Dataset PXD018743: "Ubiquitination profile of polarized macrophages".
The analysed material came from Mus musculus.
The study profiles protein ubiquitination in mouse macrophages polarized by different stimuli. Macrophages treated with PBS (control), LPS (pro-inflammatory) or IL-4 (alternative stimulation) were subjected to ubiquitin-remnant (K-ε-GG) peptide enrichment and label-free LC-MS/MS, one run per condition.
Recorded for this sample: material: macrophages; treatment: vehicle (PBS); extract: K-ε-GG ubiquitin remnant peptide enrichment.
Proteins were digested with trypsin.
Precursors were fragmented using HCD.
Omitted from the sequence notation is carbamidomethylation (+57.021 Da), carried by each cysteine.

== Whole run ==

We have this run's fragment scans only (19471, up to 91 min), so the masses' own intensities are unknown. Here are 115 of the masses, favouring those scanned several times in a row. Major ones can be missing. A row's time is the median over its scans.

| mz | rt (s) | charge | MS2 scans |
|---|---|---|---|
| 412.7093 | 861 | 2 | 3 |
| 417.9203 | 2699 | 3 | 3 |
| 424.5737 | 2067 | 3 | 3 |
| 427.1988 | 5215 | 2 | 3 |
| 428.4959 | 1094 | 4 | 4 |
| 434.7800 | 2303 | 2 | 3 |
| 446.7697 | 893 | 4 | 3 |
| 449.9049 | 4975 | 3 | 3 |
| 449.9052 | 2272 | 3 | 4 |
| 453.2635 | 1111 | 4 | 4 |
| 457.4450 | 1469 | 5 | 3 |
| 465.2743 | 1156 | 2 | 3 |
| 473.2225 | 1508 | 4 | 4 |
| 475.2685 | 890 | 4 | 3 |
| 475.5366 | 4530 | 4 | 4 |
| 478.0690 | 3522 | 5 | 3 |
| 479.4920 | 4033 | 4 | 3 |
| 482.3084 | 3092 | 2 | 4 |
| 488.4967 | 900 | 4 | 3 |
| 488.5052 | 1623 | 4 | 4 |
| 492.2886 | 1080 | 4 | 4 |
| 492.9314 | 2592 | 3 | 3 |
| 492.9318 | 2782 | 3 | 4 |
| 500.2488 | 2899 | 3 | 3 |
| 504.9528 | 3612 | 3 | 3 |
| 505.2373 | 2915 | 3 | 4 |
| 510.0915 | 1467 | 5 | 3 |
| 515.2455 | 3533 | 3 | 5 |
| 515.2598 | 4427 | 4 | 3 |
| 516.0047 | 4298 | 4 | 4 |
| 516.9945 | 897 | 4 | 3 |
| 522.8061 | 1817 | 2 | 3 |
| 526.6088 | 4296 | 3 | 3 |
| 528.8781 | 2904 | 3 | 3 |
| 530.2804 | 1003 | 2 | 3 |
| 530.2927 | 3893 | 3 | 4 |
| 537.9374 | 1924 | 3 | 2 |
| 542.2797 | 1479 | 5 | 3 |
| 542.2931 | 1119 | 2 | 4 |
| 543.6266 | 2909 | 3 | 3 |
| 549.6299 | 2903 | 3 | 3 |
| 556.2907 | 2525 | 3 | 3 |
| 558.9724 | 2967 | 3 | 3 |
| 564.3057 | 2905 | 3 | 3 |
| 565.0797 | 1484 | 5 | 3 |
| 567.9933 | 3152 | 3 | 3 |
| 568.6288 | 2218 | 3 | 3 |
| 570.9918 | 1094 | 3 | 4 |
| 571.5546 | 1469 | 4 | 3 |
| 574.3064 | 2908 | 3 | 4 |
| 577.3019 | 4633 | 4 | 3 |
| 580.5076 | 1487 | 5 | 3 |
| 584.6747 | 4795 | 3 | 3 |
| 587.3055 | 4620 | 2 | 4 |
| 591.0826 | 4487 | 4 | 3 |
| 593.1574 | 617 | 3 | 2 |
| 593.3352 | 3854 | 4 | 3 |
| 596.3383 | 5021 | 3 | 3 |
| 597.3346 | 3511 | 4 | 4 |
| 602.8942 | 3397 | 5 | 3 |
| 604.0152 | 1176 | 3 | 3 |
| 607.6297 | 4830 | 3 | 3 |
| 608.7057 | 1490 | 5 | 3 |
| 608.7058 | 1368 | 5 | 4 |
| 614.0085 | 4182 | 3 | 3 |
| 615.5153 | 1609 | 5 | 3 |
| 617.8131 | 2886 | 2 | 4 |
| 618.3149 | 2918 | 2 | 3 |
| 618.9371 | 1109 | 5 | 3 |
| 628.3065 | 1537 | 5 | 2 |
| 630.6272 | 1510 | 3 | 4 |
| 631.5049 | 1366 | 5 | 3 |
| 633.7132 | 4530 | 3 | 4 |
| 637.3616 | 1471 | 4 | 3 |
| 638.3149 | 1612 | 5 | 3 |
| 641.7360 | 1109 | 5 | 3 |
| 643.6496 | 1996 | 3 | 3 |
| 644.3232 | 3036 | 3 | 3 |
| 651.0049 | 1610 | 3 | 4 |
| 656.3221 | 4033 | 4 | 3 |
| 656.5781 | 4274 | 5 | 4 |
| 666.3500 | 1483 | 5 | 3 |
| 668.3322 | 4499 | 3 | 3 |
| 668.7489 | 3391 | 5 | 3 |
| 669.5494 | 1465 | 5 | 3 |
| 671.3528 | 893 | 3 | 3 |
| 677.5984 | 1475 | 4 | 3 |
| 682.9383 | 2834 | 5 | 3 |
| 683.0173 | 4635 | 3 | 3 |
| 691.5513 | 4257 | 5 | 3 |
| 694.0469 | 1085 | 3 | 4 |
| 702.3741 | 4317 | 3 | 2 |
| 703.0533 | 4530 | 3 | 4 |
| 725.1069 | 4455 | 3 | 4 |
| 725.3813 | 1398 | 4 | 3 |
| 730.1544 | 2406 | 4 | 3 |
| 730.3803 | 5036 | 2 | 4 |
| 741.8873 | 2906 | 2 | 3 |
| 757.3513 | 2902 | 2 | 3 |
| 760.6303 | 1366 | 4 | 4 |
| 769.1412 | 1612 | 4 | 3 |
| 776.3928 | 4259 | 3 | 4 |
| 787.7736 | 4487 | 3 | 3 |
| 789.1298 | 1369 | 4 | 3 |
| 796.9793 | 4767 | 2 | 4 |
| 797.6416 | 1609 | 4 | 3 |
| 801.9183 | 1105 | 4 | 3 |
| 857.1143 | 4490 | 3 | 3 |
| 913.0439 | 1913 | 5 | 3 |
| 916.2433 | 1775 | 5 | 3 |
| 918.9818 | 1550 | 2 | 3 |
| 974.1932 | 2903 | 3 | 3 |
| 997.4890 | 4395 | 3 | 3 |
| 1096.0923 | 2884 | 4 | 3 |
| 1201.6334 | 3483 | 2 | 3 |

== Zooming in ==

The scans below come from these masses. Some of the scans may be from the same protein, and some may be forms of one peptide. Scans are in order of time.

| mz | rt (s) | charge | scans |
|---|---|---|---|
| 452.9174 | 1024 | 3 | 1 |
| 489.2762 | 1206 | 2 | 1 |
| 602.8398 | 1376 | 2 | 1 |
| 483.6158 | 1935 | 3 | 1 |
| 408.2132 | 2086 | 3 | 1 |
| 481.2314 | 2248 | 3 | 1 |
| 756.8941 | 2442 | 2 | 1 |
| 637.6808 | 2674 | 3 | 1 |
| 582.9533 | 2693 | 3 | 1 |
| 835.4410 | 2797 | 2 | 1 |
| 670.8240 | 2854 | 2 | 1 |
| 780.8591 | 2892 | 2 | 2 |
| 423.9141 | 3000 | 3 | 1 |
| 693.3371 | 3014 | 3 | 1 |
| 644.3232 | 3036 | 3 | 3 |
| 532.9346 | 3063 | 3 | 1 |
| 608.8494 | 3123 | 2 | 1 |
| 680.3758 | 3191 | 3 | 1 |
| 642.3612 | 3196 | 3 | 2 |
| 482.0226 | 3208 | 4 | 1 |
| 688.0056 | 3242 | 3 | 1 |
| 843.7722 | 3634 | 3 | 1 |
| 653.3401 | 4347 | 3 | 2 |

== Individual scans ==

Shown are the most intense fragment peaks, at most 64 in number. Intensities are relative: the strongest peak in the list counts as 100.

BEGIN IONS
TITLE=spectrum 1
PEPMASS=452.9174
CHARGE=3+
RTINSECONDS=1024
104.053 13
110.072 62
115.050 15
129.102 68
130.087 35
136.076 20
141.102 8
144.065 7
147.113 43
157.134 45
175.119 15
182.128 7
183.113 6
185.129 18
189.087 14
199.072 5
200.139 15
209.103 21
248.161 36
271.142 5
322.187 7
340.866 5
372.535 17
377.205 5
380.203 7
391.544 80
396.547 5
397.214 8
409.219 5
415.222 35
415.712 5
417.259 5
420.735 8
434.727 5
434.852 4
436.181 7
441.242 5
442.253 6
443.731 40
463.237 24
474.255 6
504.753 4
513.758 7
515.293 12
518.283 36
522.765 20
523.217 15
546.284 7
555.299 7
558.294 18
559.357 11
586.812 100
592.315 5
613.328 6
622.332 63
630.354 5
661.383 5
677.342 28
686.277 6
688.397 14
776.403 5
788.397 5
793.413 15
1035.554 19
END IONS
Leading candidate: LAHK[GG]YRPETK
Conf.: 99%
Fragment matches:
mz,ion
147.11,y1
248.16,y2
377.21,y3
474.26,y4
630.35,y5
793.41,y6
397.21,y6^2
1035.55,y7
518.28,y7^2
586.81,y8^2
391.54,y8^3
622.33,y9^2
415.22,y9^3
185.13,b2
322.19,b3
442.25,b6^2
555.30,b8^2
129.10,y1-18
130.09,y1-17
613.33,y5-17
776.40,y6-17
157.13,a2
209.10,int. AH
380.20,int. HK[GG]
110.07,imm. H
136.08,imm. Y

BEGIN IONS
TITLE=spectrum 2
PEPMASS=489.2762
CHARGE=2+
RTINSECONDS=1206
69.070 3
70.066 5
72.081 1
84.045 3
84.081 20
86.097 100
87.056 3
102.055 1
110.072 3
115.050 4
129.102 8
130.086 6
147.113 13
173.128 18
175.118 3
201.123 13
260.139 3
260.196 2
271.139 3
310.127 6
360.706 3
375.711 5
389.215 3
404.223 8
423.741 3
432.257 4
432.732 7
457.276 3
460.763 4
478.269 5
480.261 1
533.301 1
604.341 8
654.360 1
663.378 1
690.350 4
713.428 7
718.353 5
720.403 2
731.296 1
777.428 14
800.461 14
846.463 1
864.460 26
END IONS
Leading candidate: ISGK[GG]M[Oxidation]ALK
Conf.: 99%
Fragment matches:
mz,ion
147.11,y1
260.20,y2
478.27,y4
720.40,y5
360.71,y5^2
777.43,y6
389.22,y6^2
864.46,y7
432.73,y7^2
201.12,b2
718.35,b6
129.10,y1-18
130.09,y1-17
713.43,y6-64
800.46,y7-64
654.36,b6-64
173.13,a2
457.28,precursor-64^2
84.08,imm. K-17
86.10,imm. L/I

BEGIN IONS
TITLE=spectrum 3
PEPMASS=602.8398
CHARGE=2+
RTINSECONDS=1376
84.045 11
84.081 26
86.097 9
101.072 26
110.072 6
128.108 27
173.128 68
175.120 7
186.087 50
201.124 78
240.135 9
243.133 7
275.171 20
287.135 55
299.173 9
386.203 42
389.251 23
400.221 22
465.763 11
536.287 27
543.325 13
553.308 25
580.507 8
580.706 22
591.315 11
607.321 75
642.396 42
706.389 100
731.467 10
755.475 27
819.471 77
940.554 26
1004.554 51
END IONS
Leading candidate: VTGQIVAM[Oxidation]K[GG]K
Conf.: 80%
Alternative assignments: VTGQIVAM[Oxidation]KK[GG] (confidence 20%)
Localization is not certain.
Fragment matches for the first candidate:
mz,ion
389.25,y2
536.29,y3
607.32,y4
706.39,y5
819.47,y6
1004.55,y8
553.31,y9^2
201.12,b2
386.20,b4
543.33,y4-64
642.40,y5-64
755.48,y6-64
465.76,y7-17^2
940.55,y8-64
240.14,b3-18
173.13,a2
186.09,int. GQ
287.14,int. TGQ
299.17,int. GQI
400.22,int. TGQI
84.05,imm. Q-17
84.08,imm. K-17
86.10,imm. L/I
101.07,imm. Q

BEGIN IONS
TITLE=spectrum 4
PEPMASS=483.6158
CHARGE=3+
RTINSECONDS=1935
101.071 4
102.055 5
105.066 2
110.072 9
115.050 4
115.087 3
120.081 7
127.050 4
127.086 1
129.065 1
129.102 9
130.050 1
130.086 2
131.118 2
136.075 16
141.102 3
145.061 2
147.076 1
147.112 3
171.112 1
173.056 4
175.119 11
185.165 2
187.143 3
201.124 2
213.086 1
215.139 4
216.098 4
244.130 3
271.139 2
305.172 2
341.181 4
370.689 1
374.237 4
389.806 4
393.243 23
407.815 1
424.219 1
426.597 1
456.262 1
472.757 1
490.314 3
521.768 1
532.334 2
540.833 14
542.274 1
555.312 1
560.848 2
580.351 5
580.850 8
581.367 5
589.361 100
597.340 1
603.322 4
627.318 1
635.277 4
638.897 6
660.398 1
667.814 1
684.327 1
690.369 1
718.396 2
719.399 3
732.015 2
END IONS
Leading candidate: GDVPTK[GG]RPPVLR
Conf.: 99%
Fragment matches:
mz,ion
175.12,y1
581.37,y5
490.31,y7^2
540.83,y8^2
589.36,y9^2
393.24,y9^3
638.90,y10^2
173.06,b2
580.35,y9-18^2
580.85,y9-17^2
145.06,a2
244.13,a3

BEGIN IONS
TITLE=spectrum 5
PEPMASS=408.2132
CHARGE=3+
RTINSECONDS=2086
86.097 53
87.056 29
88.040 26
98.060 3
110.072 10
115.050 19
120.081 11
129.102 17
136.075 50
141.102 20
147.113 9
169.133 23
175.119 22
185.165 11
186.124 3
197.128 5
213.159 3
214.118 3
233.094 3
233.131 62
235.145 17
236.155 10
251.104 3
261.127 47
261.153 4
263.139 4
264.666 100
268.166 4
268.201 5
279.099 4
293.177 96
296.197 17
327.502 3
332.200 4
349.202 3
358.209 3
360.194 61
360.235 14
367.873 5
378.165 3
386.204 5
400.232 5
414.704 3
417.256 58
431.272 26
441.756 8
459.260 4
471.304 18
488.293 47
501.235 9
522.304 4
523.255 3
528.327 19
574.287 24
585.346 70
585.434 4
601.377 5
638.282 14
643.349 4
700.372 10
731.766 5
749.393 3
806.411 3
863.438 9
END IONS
Leading candidate: M[Oxidation]LVYDPAK[GG]R
Conf.: 99%
Fragment matches:
mz,ion
175.12,y1
417.26,y2
488.29,y3
585.35,y4
293.18,y4^2
700.37,y5
863.44,y6
261.13,b2
360.19,b3
523.26,b4
638.28,b5
400.23,y2-17
197.13,b2-64
296.20,b3-64
459.26,b4-64
574.29,b5-64
233.13,a2
332.20,a3
185.17,int. LV-28
213.16,int. LV
235.15,int. VY-28
251.10,int. YD-28
263.14,int. VY
279.10,int. YD
378.17,int. VYD
86.10,imm. L/I
88.04,imm. D
136.08,imm. Y

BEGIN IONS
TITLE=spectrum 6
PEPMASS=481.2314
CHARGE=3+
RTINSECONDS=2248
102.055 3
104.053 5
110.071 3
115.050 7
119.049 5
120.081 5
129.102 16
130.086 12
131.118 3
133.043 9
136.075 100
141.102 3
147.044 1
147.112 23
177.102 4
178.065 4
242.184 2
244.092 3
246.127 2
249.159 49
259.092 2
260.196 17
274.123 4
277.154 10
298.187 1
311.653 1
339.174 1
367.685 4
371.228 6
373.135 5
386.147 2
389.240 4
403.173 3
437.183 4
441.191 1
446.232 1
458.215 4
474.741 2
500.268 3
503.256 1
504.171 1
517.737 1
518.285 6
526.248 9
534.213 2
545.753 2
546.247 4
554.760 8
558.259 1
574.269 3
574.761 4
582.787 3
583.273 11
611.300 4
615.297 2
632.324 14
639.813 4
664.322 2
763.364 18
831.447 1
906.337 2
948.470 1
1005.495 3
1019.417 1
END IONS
Leading candidate: YLCK[GG]MNEEIK
Conf.: 99%
Fragment matches:
mz,ion
147.11,y1
260.20,y2
389.24,y3
518.29,y4
632.32,y5
763.36,y6
1005.50,y7
503.26,y7^2
583.27,y8^2
639.81,y9^2
277.15,b2
437.18,b3
129.10,y1-18
130.09,y1-17
242.18,y2-18
371.23,y3-18
500.27,y4-18
615.30,y5-17
574.27,y8-18^2
574.76,y8-17^2
249.16,a2
244.09,int. NE
246.13,int. LC-28
259.09,int. EE
274.12,int. LC
373.14,int. NEE
403.17,int. CK[GG]
504.17,int. MNEE
534.21,int. CK[GG]M
102.06,imm. E
104.05,imm. M
133.04,imm. C(cam)
136.08,imm. Y

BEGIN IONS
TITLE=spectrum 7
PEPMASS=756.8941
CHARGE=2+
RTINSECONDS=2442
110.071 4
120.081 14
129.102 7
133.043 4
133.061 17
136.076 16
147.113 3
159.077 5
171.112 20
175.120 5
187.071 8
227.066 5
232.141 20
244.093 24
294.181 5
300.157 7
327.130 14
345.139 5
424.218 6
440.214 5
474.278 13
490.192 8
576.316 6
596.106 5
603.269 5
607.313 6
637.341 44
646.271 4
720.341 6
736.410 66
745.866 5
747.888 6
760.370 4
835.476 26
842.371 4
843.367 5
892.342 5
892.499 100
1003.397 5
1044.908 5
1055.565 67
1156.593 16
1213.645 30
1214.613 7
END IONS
Leading candidate: IGEGTYGVVYK[GG]GR
Conf.: 99%
Fragment matches:
mz,ion
175.12,y1
232.14,y2
474.28,y3
637.34,y4
736.41,y5
835.48,y6
892.50,y7
1055.57,y8
1156.59,y9
1213.65,y10
607.31,y10^2
171.11,b2
300.16,b3
440.21,b5-18
603.27,b6-18
747.89,precursor-18^2
159.08,int. GT
187.07,int. GE
244.09,int. GEG
345.14,int. GEGT
136.08,imm. Y

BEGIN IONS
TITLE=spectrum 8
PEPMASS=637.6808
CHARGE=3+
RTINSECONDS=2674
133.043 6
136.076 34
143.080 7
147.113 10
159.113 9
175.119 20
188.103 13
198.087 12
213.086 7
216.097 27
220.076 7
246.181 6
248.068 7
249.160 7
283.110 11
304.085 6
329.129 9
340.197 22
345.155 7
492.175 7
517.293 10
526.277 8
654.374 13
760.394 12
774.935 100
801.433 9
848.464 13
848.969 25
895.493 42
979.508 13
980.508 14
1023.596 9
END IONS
Leading candidate: NTFPK[GG]WKPGSLASHVK
Conf.: 85%
Fragment matches:
mz,ion
147.11,y1
246.18,y2
895.49,y9
1023.60,y10
774.94,y13^2
848.46,y14^2
216.10,b2
198.09,b2-18
345.16,b3-18
188.10,a2
340.20,int. PK[GG]
526.28,int. PK[GG]W
654.37,int. PK[GG]WK
848.97,y14^2 13C

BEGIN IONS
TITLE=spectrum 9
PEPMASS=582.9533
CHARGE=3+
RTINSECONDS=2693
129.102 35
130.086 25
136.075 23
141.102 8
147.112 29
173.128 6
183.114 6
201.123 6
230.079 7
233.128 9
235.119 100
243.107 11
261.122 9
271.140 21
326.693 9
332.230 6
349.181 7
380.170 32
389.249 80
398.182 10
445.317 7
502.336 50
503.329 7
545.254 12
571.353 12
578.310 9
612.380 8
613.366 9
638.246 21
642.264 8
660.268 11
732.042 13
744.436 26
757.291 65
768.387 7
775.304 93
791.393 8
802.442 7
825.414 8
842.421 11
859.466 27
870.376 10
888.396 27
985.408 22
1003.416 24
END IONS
Leading candidate: HPYFDDLDNQIK[GG]K
Conf.: 99%
Fragment matches:
mz,ion
147.11,y1
389.25,y2
502.34,y3
744.44,y5
859.47,y6
235.12,b2
398.18,b3
545.25,b4
660.27,b5
775.30,b6
888.40,b7
1003.42,b8
129.10,y1-18
130.09,y1-17
612.38,y4-18
613.37,y4-17
842.42,y6-17
380.17,b3-18
642.26,b5-18
757.29,b6-18
870.38,b7-18
985.41,b8-18
230.08,int. DN
233.13,int. PY-28
243.11,int. NQ
261.12,int. PY
638.25,int. PYFDD
136.08,imm. Y

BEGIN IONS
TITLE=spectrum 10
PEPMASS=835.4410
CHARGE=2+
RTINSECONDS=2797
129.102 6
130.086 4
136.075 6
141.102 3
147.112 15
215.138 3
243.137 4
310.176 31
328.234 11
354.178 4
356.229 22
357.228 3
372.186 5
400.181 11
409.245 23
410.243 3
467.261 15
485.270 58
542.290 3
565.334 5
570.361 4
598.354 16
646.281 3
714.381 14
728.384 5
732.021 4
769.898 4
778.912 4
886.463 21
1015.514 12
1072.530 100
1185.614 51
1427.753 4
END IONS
Leading candidate: IEK[GG]IGEGTYGVVYK
Conf.: 99%
Fragment matches:
mz,ion
147.11,y1
310.18,y2
409.25,y3
565.33,y5
728.38,y6
886.46,y8
1015.51,y9
1072.53,y10
1185.61,y11
1427.75,y12
714.38,y12^2
778.91,y13^2
243.14,b2
485.27,b3
598.35,b4
129.10,y1-18
130.09,y1-17
769.90,y13-18^2
467.26,b3-18
215.14,a2
570.36,a4
328.23,int. K[GG]I-28
354.18,int. EK[GG]-18
356.23,int. K[GG]I
372.19,int. EK[GG]
542.29,int. EK[GG]IG
136.08,imm. Y

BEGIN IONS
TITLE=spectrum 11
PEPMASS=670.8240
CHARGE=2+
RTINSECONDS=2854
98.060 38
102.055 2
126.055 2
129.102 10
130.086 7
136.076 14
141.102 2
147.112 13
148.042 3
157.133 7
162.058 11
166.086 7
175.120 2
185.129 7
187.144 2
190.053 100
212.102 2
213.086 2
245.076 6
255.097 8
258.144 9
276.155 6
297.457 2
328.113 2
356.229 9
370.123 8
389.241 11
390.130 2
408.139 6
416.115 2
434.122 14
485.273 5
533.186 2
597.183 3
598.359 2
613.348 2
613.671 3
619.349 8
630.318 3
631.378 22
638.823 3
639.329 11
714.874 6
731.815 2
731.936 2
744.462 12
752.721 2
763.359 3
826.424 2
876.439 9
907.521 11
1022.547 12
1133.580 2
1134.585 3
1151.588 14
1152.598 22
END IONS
Leading candidate: [Acetyl]-M[Oxidation]EDYIK[GG]IEK
Conf.: 99%
Fragment matches:
mz,ion
147.11,y1
276.16,y2
389.24,y3
631.38,y4
744.46,y5
907.52,y6
1022.55,y7
1151.59,y8
190.05,b1
434.12,b3
597.18,b4
129.10,y1-18
130.09,y1-17
258.14,y2-18
1133.58,y8-18
1134.59,y8-17
255.10,b2-64
370.12,b3-64
416.12,b3-18
533.19,b4-64
162.06,a1
638.82,precursor-64^2
245.08,int. ED
356.23,int. IK[GG]
390.13,int. EDY-18
408.14,int. EDY
485.27,int. K[GG]IE
102.06,imm. E
136.08,imm. Y

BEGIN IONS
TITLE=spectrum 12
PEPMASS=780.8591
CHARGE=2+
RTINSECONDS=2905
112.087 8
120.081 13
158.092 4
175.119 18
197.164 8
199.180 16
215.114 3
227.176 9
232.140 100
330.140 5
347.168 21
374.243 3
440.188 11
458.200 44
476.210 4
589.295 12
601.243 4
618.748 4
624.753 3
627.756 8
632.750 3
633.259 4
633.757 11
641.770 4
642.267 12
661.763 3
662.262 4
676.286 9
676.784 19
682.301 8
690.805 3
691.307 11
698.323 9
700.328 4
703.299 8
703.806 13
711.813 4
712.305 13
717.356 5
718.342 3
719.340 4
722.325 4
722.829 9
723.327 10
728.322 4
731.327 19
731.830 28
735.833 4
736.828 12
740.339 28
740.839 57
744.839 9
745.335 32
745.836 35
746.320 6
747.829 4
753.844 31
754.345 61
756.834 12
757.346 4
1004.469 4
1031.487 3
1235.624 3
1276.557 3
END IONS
Leading candidate: none found

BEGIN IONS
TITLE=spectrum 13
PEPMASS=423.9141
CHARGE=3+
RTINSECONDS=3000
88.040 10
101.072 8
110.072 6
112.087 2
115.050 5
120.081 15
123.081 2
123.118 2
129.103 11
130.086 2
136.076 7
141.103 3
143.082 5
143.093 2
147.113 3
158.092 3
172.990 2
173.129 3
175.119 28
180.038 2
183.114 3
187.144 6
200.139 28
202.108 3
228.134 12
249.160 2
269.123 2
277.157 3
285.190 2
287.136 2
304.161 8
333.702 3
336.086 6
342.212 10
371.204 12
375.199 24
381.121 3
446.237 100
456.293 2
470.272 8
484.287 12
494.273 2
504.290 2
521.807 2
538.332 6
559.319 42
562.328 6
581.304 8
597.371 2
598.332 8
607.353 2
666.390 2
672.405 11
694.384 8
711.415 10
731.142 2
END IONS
Leading candidate: NLK[GG]QILAAER
Conf.: 99%
Fragment matches:
mz,ion
175.12,y1
304.16,y2
375.20,y3
446.24,y4
559.32,y5
672.41,y6
521.81,y8^2
228.13,b2
470.27,b3
598.33,b4
711.42,b5
158.09,y1-17
287.14,y2-17
581.30,b4-17
694.38,b5-17
200.14,a2
143.08,int. AA
371.20,int. K[GG]Q
484.29,int. LK[GG]Q
597.37,int. LK[GG]QI
101.07,imm. Q
112.09,imm. R-17

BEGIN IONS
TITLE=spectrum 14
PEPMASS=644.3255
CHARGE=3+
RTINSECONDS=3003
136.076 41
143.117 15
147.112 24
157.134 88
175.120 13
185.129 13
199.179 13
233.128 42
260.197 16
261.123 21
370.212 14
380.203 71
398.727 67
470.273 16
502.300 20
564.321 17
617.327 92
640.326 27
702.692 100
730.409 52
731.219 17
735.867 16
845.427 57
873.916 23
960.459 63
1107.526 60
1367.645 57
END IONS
Leading candidate: ALK[GG]HPYFDDLDNQIK
Conf.: 99%
Fragment matches:
mz,ion
147.11,y1
260.20,y2
502.30,y4
617.33,y5
730.41,y6
845.43,y7
960.46,y8
1107.53,y9
1367.65,y11
873.92,y13^2
185.13,b2
564.32,b4
157.13,a2
233.13,int. PY-28
261.12,int. PY
380.20,int. K[GG]H
136.08,imm. Y

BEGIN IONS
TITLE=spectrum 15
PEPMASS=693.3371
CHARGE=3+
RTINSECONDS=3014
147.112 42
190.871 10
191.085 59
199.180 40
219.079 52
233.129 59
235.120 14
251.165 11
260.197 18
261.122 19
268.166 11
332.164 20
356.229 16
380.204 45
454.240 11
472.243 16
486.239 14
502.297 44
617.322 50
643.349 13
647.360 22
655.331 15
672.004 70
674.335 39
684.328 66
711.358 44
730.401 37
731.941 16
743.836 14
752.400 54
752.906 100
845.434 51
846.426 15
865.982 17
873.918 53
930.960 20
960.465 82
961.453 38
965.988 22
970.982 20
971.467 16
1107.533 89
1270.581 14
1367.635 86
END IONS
Compared with scan 14, the neutral mass is about 147.03 Da heavier. Recurring here: that scan's y4, y5, y6, y7, y8, y9, y11 and y13^2. Shifted by that mass: scan 14's b2 to 332.16 (b3 here), b4 to 711.36 (b5 here).
Leading candidate: M[Oxidation]ALK[GG]HPYFDDLDNQIK
Conf.: 99%
Fragment matches:
mz,ion
147.11,y1
260.20,y2
502.30,y4
617.32,y5
730.40,y6
845.43,y7
960.47,y8
1107.53,y9
1270.58,y10
1367.64,y11
684.33,y11^2
873.92,y13^2
965.99,y15^2
219.08,b2
332.16,b3
711.36,b5
971.47,b7
486.24,b7^2
268.17,b3-64
647.36,b5-64
191.09,a2
672.00,precursor-64^3
233.13,int. PY-28
235.12,int. HP
261.12,int. PY
356.23,int. LK[GG]
380.20,int. K[GG]H

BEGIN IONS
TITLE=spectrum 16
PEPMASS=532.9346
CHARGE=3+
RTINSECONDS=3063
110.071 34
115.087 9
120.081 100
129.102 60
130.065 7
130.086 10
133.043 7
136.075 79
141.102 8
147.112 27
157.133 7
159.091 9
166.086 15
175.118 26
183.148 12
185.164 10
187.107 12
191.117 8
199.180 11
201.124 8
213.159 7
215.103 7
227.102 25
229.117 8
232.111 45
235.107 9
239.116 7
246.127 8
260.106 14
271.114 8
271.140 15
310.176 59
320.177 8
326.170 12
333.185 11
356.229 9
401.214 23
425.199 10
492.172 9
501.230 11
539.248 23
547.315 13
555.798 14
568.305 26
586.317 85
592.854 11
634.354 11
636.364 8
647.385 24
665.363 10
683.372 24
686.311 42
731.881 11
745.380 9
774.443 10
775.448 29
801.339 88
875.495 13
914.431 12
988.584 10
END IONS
Leading candidate: IK[GG]TEPLDFNDYK
Conf.: 99%
Fragment matches:
mz,ion
147.11,y1
310.18,y2
425.20,y3
539.25,y4
686.31,y5
801.34,y6
914.43,y7
356.23,b2
586.32,b4
683.37,b5
129.10,y1-18
130.09,y1-17
568.31,b4-18
665.36,b5-18
333.19,b5-18^2
201.12,int. LD-28
227.10,int. EP
229.12,int. LD
326.17,int. PLD
492.17,int. DFND
120.08,imm. F
136.08,imm. Y

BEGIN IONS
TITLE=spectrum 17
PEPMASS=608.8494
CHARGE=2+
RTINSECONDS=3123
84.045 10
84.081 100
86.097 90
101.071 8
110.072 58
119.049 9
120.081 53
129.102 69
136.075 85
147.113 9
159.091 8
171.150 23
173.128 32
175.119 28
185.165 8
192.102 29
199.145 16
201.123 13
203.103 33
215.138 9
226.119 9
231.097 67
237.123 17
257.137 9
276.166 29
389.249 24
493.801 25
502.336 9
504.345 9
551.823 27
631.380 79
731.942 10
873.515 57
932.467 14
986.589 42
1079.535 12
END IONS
Leading candidate: TELK[GG]ELLTR
Conf.: 99%
Fragment matches:
mz,ion
175.12,y1
276.17,y2
389.25,y3
502.34,y4
631.38,y5
873.52,y6
986.59,y7
493.80,y7^2
231.10,b2
203.10,a2
215.14,int. LT
84.05,imm. E-18
86.10,imm. L/I

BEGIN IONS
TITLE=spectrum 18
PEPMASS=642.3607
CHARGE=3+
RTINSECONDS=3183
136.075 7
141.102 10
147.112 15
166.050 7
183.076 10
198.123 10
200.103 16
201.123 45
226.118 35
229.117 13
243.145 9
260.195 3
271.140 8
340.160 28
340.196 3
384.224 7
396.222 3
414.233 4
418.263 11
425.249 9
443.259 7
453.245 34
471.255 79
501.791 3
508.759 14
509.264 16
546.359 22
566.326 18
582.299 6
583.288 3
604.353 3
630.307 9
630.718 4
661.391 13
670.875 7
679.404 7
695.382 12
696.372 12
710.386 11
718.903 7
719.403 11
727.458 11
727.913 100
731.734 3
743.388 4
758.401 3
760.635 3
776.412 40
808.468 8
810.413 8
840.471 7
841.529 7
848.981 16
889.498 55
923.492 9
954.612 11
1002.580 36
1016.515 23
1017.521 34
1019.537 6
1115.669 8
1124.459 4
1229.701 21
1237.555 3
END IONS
Leading candidate: DLK[GG]PQNLLIDDKGTIK
Conf.: 99%
Fragment matches:
mz,ion
147.11,y1
260.20,y2
418.26,y4
546.36,y5
661.39,y6
776.41,y7
889.50,y8
1002.58,y9
501.79,y9^2
1115.67,y10
1229.70,y11
727.91,y13^2
848.98,y14^2
229.12,b2
471.26,b3
696.37,b5
810.41,b6
923.49,b7
758.40,y7-18
670.88,y12-17^2
718.90,y13-18^2
719.40,y13-17^2
840.47,y14-17^2
453.25,b3-18
1019.54,b8-17
566.33,b9-18^2
201.12,a2
443.26,a3
198.12,int. PQ-28
226.12,int. PQ
340.16,int. PQN
340.20,int. K[GG]P
582.30,int. K[GG]PQN

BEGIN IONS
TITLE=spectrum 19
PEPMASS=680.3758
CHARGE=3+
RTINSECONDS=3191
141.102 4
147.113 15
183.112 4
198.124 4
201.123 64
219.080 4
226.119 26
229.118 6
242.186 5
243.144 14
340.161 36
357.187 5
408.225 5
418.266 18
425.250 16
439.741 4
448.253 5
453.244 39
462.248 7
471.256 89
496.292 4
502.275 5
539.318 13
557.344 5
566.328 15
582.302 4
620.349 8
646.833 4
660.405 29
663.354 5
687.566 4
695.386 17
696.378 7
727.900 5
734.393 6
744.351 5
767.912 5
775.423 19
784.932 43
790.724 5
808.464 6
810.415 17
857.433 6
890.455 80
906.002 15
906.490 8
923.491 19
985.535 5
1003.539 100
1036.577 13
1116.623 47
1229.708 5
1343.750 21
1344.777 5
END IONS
Relative to scan 18, the neutral mass is about 114.05 Da heavier. The peaks in common include that scan's b2, b3, b6, b7, y1 and y4. Moved by the same mass: that scan's y5 to 660.41, y6 to 775.42, y7 to 890.46, y8 to 1003.54, y9 to 1116.62.
Leading candidate: DLK[GG]PQNLLIDDK[GG]GTIK
Conf.: 90%
Fragment matches:
mz,ion
147.11,y1
418.27,y4
660.41,y5
775.42,y6
890.46,y7
1003.54,y8
502.28,y8^2
1116.62,y9
1229.71,y10
1343.75,y11
784.93,y13^2
906.00,y14^2
229.12,b2
471.26,b3
810.42,b6
923.49,b7
462.25,b7^2
1036.58,b8
242.19,y2-18
985.54,y8-18
727.90,y12-17^2
453.24,b3-18
566.33,b9-18^2
201.12,a2
198.12,int. PQ-28
226.12,int. PQ
340.16,int. PQN
582.30,int. K[GG]PQN

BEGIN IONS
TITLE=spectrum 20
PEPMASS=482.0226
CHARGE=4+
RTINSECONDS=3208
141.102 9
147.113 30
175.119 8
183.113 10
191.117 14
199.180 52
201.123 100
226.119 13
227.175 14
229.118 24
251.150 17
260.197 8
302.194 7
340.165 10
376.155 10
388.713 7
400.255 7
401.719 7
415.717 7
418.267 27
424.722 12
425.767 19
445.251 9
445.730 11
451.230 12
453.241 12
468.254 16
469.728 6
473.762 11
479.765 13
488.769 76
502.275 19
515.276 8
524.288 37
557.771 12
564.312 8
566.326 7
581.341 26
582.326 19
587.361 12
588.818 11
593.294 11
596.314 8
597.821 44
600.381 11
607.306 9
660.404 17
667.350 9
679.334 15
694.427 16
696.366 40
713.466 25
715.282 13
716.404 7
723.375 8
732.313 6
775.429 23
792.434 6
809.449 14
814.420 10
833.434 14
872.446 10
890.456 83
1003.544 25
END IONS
The same neutral mass as scan 18, at another charge and at about the same time. A modification may sit on another residue here, which would move the fragments between the two sites. Recurring here: scan 18's b2, y1, y2 and y4.
Leading candidate: DLKPQNLLIDDK[GG]GTIK
Conf.: 99%
Fragment matches:
mz,ion
147.11,y1
260.20,y2
418.27,y4
660.40,y5
775.43,y6
890.46,y7
445.73,y7^2
1003.54,y8
502.28,y8^2
566.33,y14^3
229.12,b2
582.33,b5
696.37,b6
809.45,b7
833.43,b14^2
400.26,y4-18
872.45,y7-18
564.31,b5-18
679.33,b6-17
792.43,b7-17
201.12,a2
199.18,int. LL-28
226.12,int. PQ
227.18,int. LL
453.24,int. PQNL
468.25,int. KPQN

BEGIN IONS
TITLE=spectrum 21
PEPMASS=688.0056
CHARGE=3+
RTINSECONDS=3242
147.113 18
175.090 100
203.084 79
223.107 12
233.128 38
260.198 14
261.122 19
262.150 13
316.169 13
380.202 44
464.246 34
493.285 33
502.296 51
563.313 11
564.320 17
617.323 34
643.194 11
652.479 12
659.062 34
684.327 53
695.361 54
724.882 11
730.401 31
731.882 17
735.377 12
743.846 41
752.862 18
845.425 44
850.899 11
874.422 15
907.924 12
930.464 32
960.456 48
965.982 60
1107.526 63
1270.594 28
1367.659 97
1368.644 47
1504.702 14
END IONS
Compared with scan 15, the neutral mass is about 15.99 Da lighter. Recurring here: scan 15's y6, y7, y8, y9, y10, y11, y11^2 and y15^2. Shifted by that mass: scan 15's b2 to 203.08, b3 to 316.17, b5 to 695.36.
Leading candidate: MALK[GG]HPYFDDLDNQIK
Conf.: 99%
Fragment matches:
mz,ion
147.11,y1
260.20,y2
502.30,y4
617.32,y5
730.40,y6
845.43,y7
960.46,y8
1107.53,y9
1270.59,y10
1367.66,y11
684.33,y11^2
1504.70,y12
752.86,y12^2
930.46,y14^2
965.98,y15^2
203.08,b2
316.17,b3
695.36,b5
743.85,y12-18^2
175.09,a2
233.13,int. PY-28
261.12,int. PY
380.20,int. K[GG]H
493.29,int. LK[GG]H
564.32,int. ALK[GG]H

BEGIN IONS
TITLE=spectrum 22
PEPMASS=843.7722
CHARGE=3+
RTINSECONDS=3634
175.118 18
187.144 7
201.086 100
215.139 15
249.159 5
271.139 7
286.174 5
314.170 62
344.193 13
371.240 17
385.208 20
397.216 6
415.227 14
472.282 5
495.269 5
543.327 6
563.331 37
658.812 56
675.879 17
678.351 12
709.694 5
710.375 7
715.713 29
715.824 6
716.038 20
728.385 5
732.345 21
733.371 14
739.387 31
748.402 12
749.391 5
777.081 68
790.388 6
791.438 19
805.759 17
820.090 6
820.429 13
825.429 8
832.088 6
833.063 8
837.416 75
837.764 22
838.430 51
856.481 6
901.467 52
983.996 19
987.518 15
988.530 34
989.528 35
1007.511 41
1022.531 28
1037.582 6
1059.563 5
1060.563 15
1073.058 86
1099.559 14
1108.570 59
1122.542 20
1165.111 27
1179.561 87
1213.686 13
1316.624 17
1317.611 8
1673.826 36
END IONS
Leading candidate: AELATK[GG]KPLFHGDSEIDQLFR
Conf.: 98%
Fragment matches:
mz,ion
175.12,y1
563.33,y4
678.35,y5
791.44,y6
1007.51,y8
1122.54,y9
1179.56,y10
1316.62,y11
658.81,y11^2
732.35,y12^2
1673.83,y14
837.42,y14^2
901.47,y15^2
1022.53,y16^2
1073.06,y17^2
1108.57,y18^2
739.39,y18^3
1165.11,y19^2
777.08,y19^3
820.09,y20^3
201.09,b2
314.17,b3
385.21,b4
728.39,b6
856.48,b7
1213.69,b10
675.88,b11^2
984.00,b17^2
1099.56,y18-18^2
710.38,b6-18
286.17,a3
837.76,precursor-18^3
344.19,int. TK[GG]
371.24,int. K[GG]K
397.22,int. ATK[GG]-18
415.23,int. ATK[GG]
495.27,int. PLFH
543.33,int. ATK[GG]K
820.43,y20^3 13C

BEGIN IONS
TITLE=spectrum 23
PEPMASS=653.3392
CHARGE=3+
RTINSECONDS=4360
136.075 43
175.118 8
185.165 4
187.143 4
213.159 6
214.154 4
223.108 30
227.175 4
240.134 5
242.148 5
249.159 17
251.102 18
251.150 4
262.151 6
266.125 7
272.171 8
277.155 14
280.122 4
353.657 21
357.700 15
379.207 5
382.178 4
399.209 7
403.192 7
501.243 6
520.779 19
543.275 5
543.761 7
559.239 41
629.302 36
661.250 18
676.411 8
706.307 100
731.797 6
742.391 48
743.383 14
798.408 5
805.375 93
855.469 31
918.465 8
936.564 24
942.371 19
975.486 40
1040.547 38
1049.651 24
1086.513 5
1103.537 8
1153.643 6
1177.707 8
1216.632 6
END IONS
Leading candidate: SYLHQILQGIVFCHSR
Conf.: 99%
Fragment matches:
mz,ion
175.12,y1
262.15,y2
399.21,y3
559.24,y4
280.12,y4^2
706.31,y5
353.66,y5^2
805.38,y6
403.19,y6^2
918.47,y7
975.49,y8
1103.54,y9
1216.63,y10
251.10,b2
501.24,b4
629.30,b5
742.39,b6
855.47,b7
1040.55,b9
520.78,b9^2
1153.64,b10
382.18,y3-17
1086.51,y9-17
543.76,y9-17^2
223.11,a2
185.17,int. IV-28
213.16,int. IV
214.15,int. QI-28
227.18,int. IL
242.15,int. QI
249.16,int. YL-28
251.15,int. LH
266.13,int. HQ
277.16,int. YL
379.21,int. LHQ
136.08,imm. Y

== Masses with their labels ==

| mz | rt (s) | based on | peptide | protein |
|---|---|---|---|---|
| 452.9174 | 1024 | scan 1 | LAHK[GG]YRPETK | Rpl7a |
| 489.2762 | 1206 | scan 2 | ISGK[GG]M[Oxidation]ALK | Cdk1 |
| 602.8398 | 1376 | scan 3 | VTGQIVAM[Oxidation]K[GG]K (site uncertain) | Cdk1 |
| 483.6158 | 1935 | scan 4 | GDVPTK[GG]RPPVLR | Rpl7a |
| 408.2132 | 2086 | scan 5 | M[Oxidation]LVYDPAK[GG]R | Cdk1 |
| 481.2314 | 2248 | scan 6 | YLCK[GG]MNEEIK | Zeb2 |
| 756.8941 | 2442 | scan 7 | IGEGTYGVVYK[GG]GR | Cdk1 |
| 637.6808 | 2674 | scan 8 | NTFPK[GG]WKPGSLASHVK | Cdk1 |
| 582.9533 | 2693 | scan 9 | HPYFDDLDNQIK[GG]K | Cdk1 |
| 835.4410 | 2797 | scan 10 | IEK[GG]IGEGTYGVVYK | Cdk1 |
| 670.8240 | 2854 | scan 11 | [Acetyl]-M[Oxidation]EDYIK[GG]IEK | Cdk1 |
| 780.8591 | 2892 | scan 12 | unknown | - |
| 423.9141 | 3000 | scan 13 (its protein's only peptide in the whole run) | NLK[GG]QILAAER | Ino80c (rests on one peptide) |
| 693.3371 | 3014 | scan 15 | M[Oxidation]ALK[GG]HPYFDDLDNQIK | Cdk1 |
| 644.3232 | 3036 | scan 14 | ALK[GG]HPYFDDLDNQIK | Cdk1 |
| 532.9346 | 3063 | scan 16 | IK[GG]TEPLDFNDYK | Zeb2 |
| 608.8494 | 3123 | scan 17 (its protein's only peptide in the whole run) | TELK[GG]ELLTR | S100a4 (rests on one peptide) |
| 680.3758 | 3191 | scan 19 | DLK[GG]PQNLLIDDK[GG]GTIK | Cdk1 |
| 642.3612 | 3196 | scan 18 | DLK[GG]PQNLLIDDKGTIK | Cdk1 |
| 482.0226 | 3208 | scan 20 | DLKPQNLLIDDK[GG]GTIK | Cdk1 |
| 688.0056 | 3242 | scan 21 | MALK[GG]HPYFDDLDNQIK | Cdk1 |
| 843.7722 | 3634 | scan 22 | AELATK[GG]KPLFHGDSEIDQLFR | Cdk1 |
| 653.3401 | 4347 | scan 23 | SYLHQILQGIVFCHSR | Cdk1 |

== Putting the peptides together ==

- Scans 1 and 4: 2 peptides of Large ribosomal subunit protein eL8 (Rpl7a, P12970). These scans cover residues 98-107 and 126-137 of its 266 residues.
- Scans 2, 3, 5, 7, 8, 9, 10, 11, 14, 15, 18, 19, 20, 21, 22 and 23: 13 peptides of Cyclin-dependent kinase 1 (Cdk1, P11440). These scans cover residues 1-22, 25-34, 107-122, 128-143, 195-215, 239-254 and 267-296 of its 297 residues.
- Scans 6 and 16: 2 peptides of Zinc finger E-box-binding homeobox 2 (Zeb2, Q9R0G7). These scans cover residues 390-401 and 602-611 of its 1215 residues.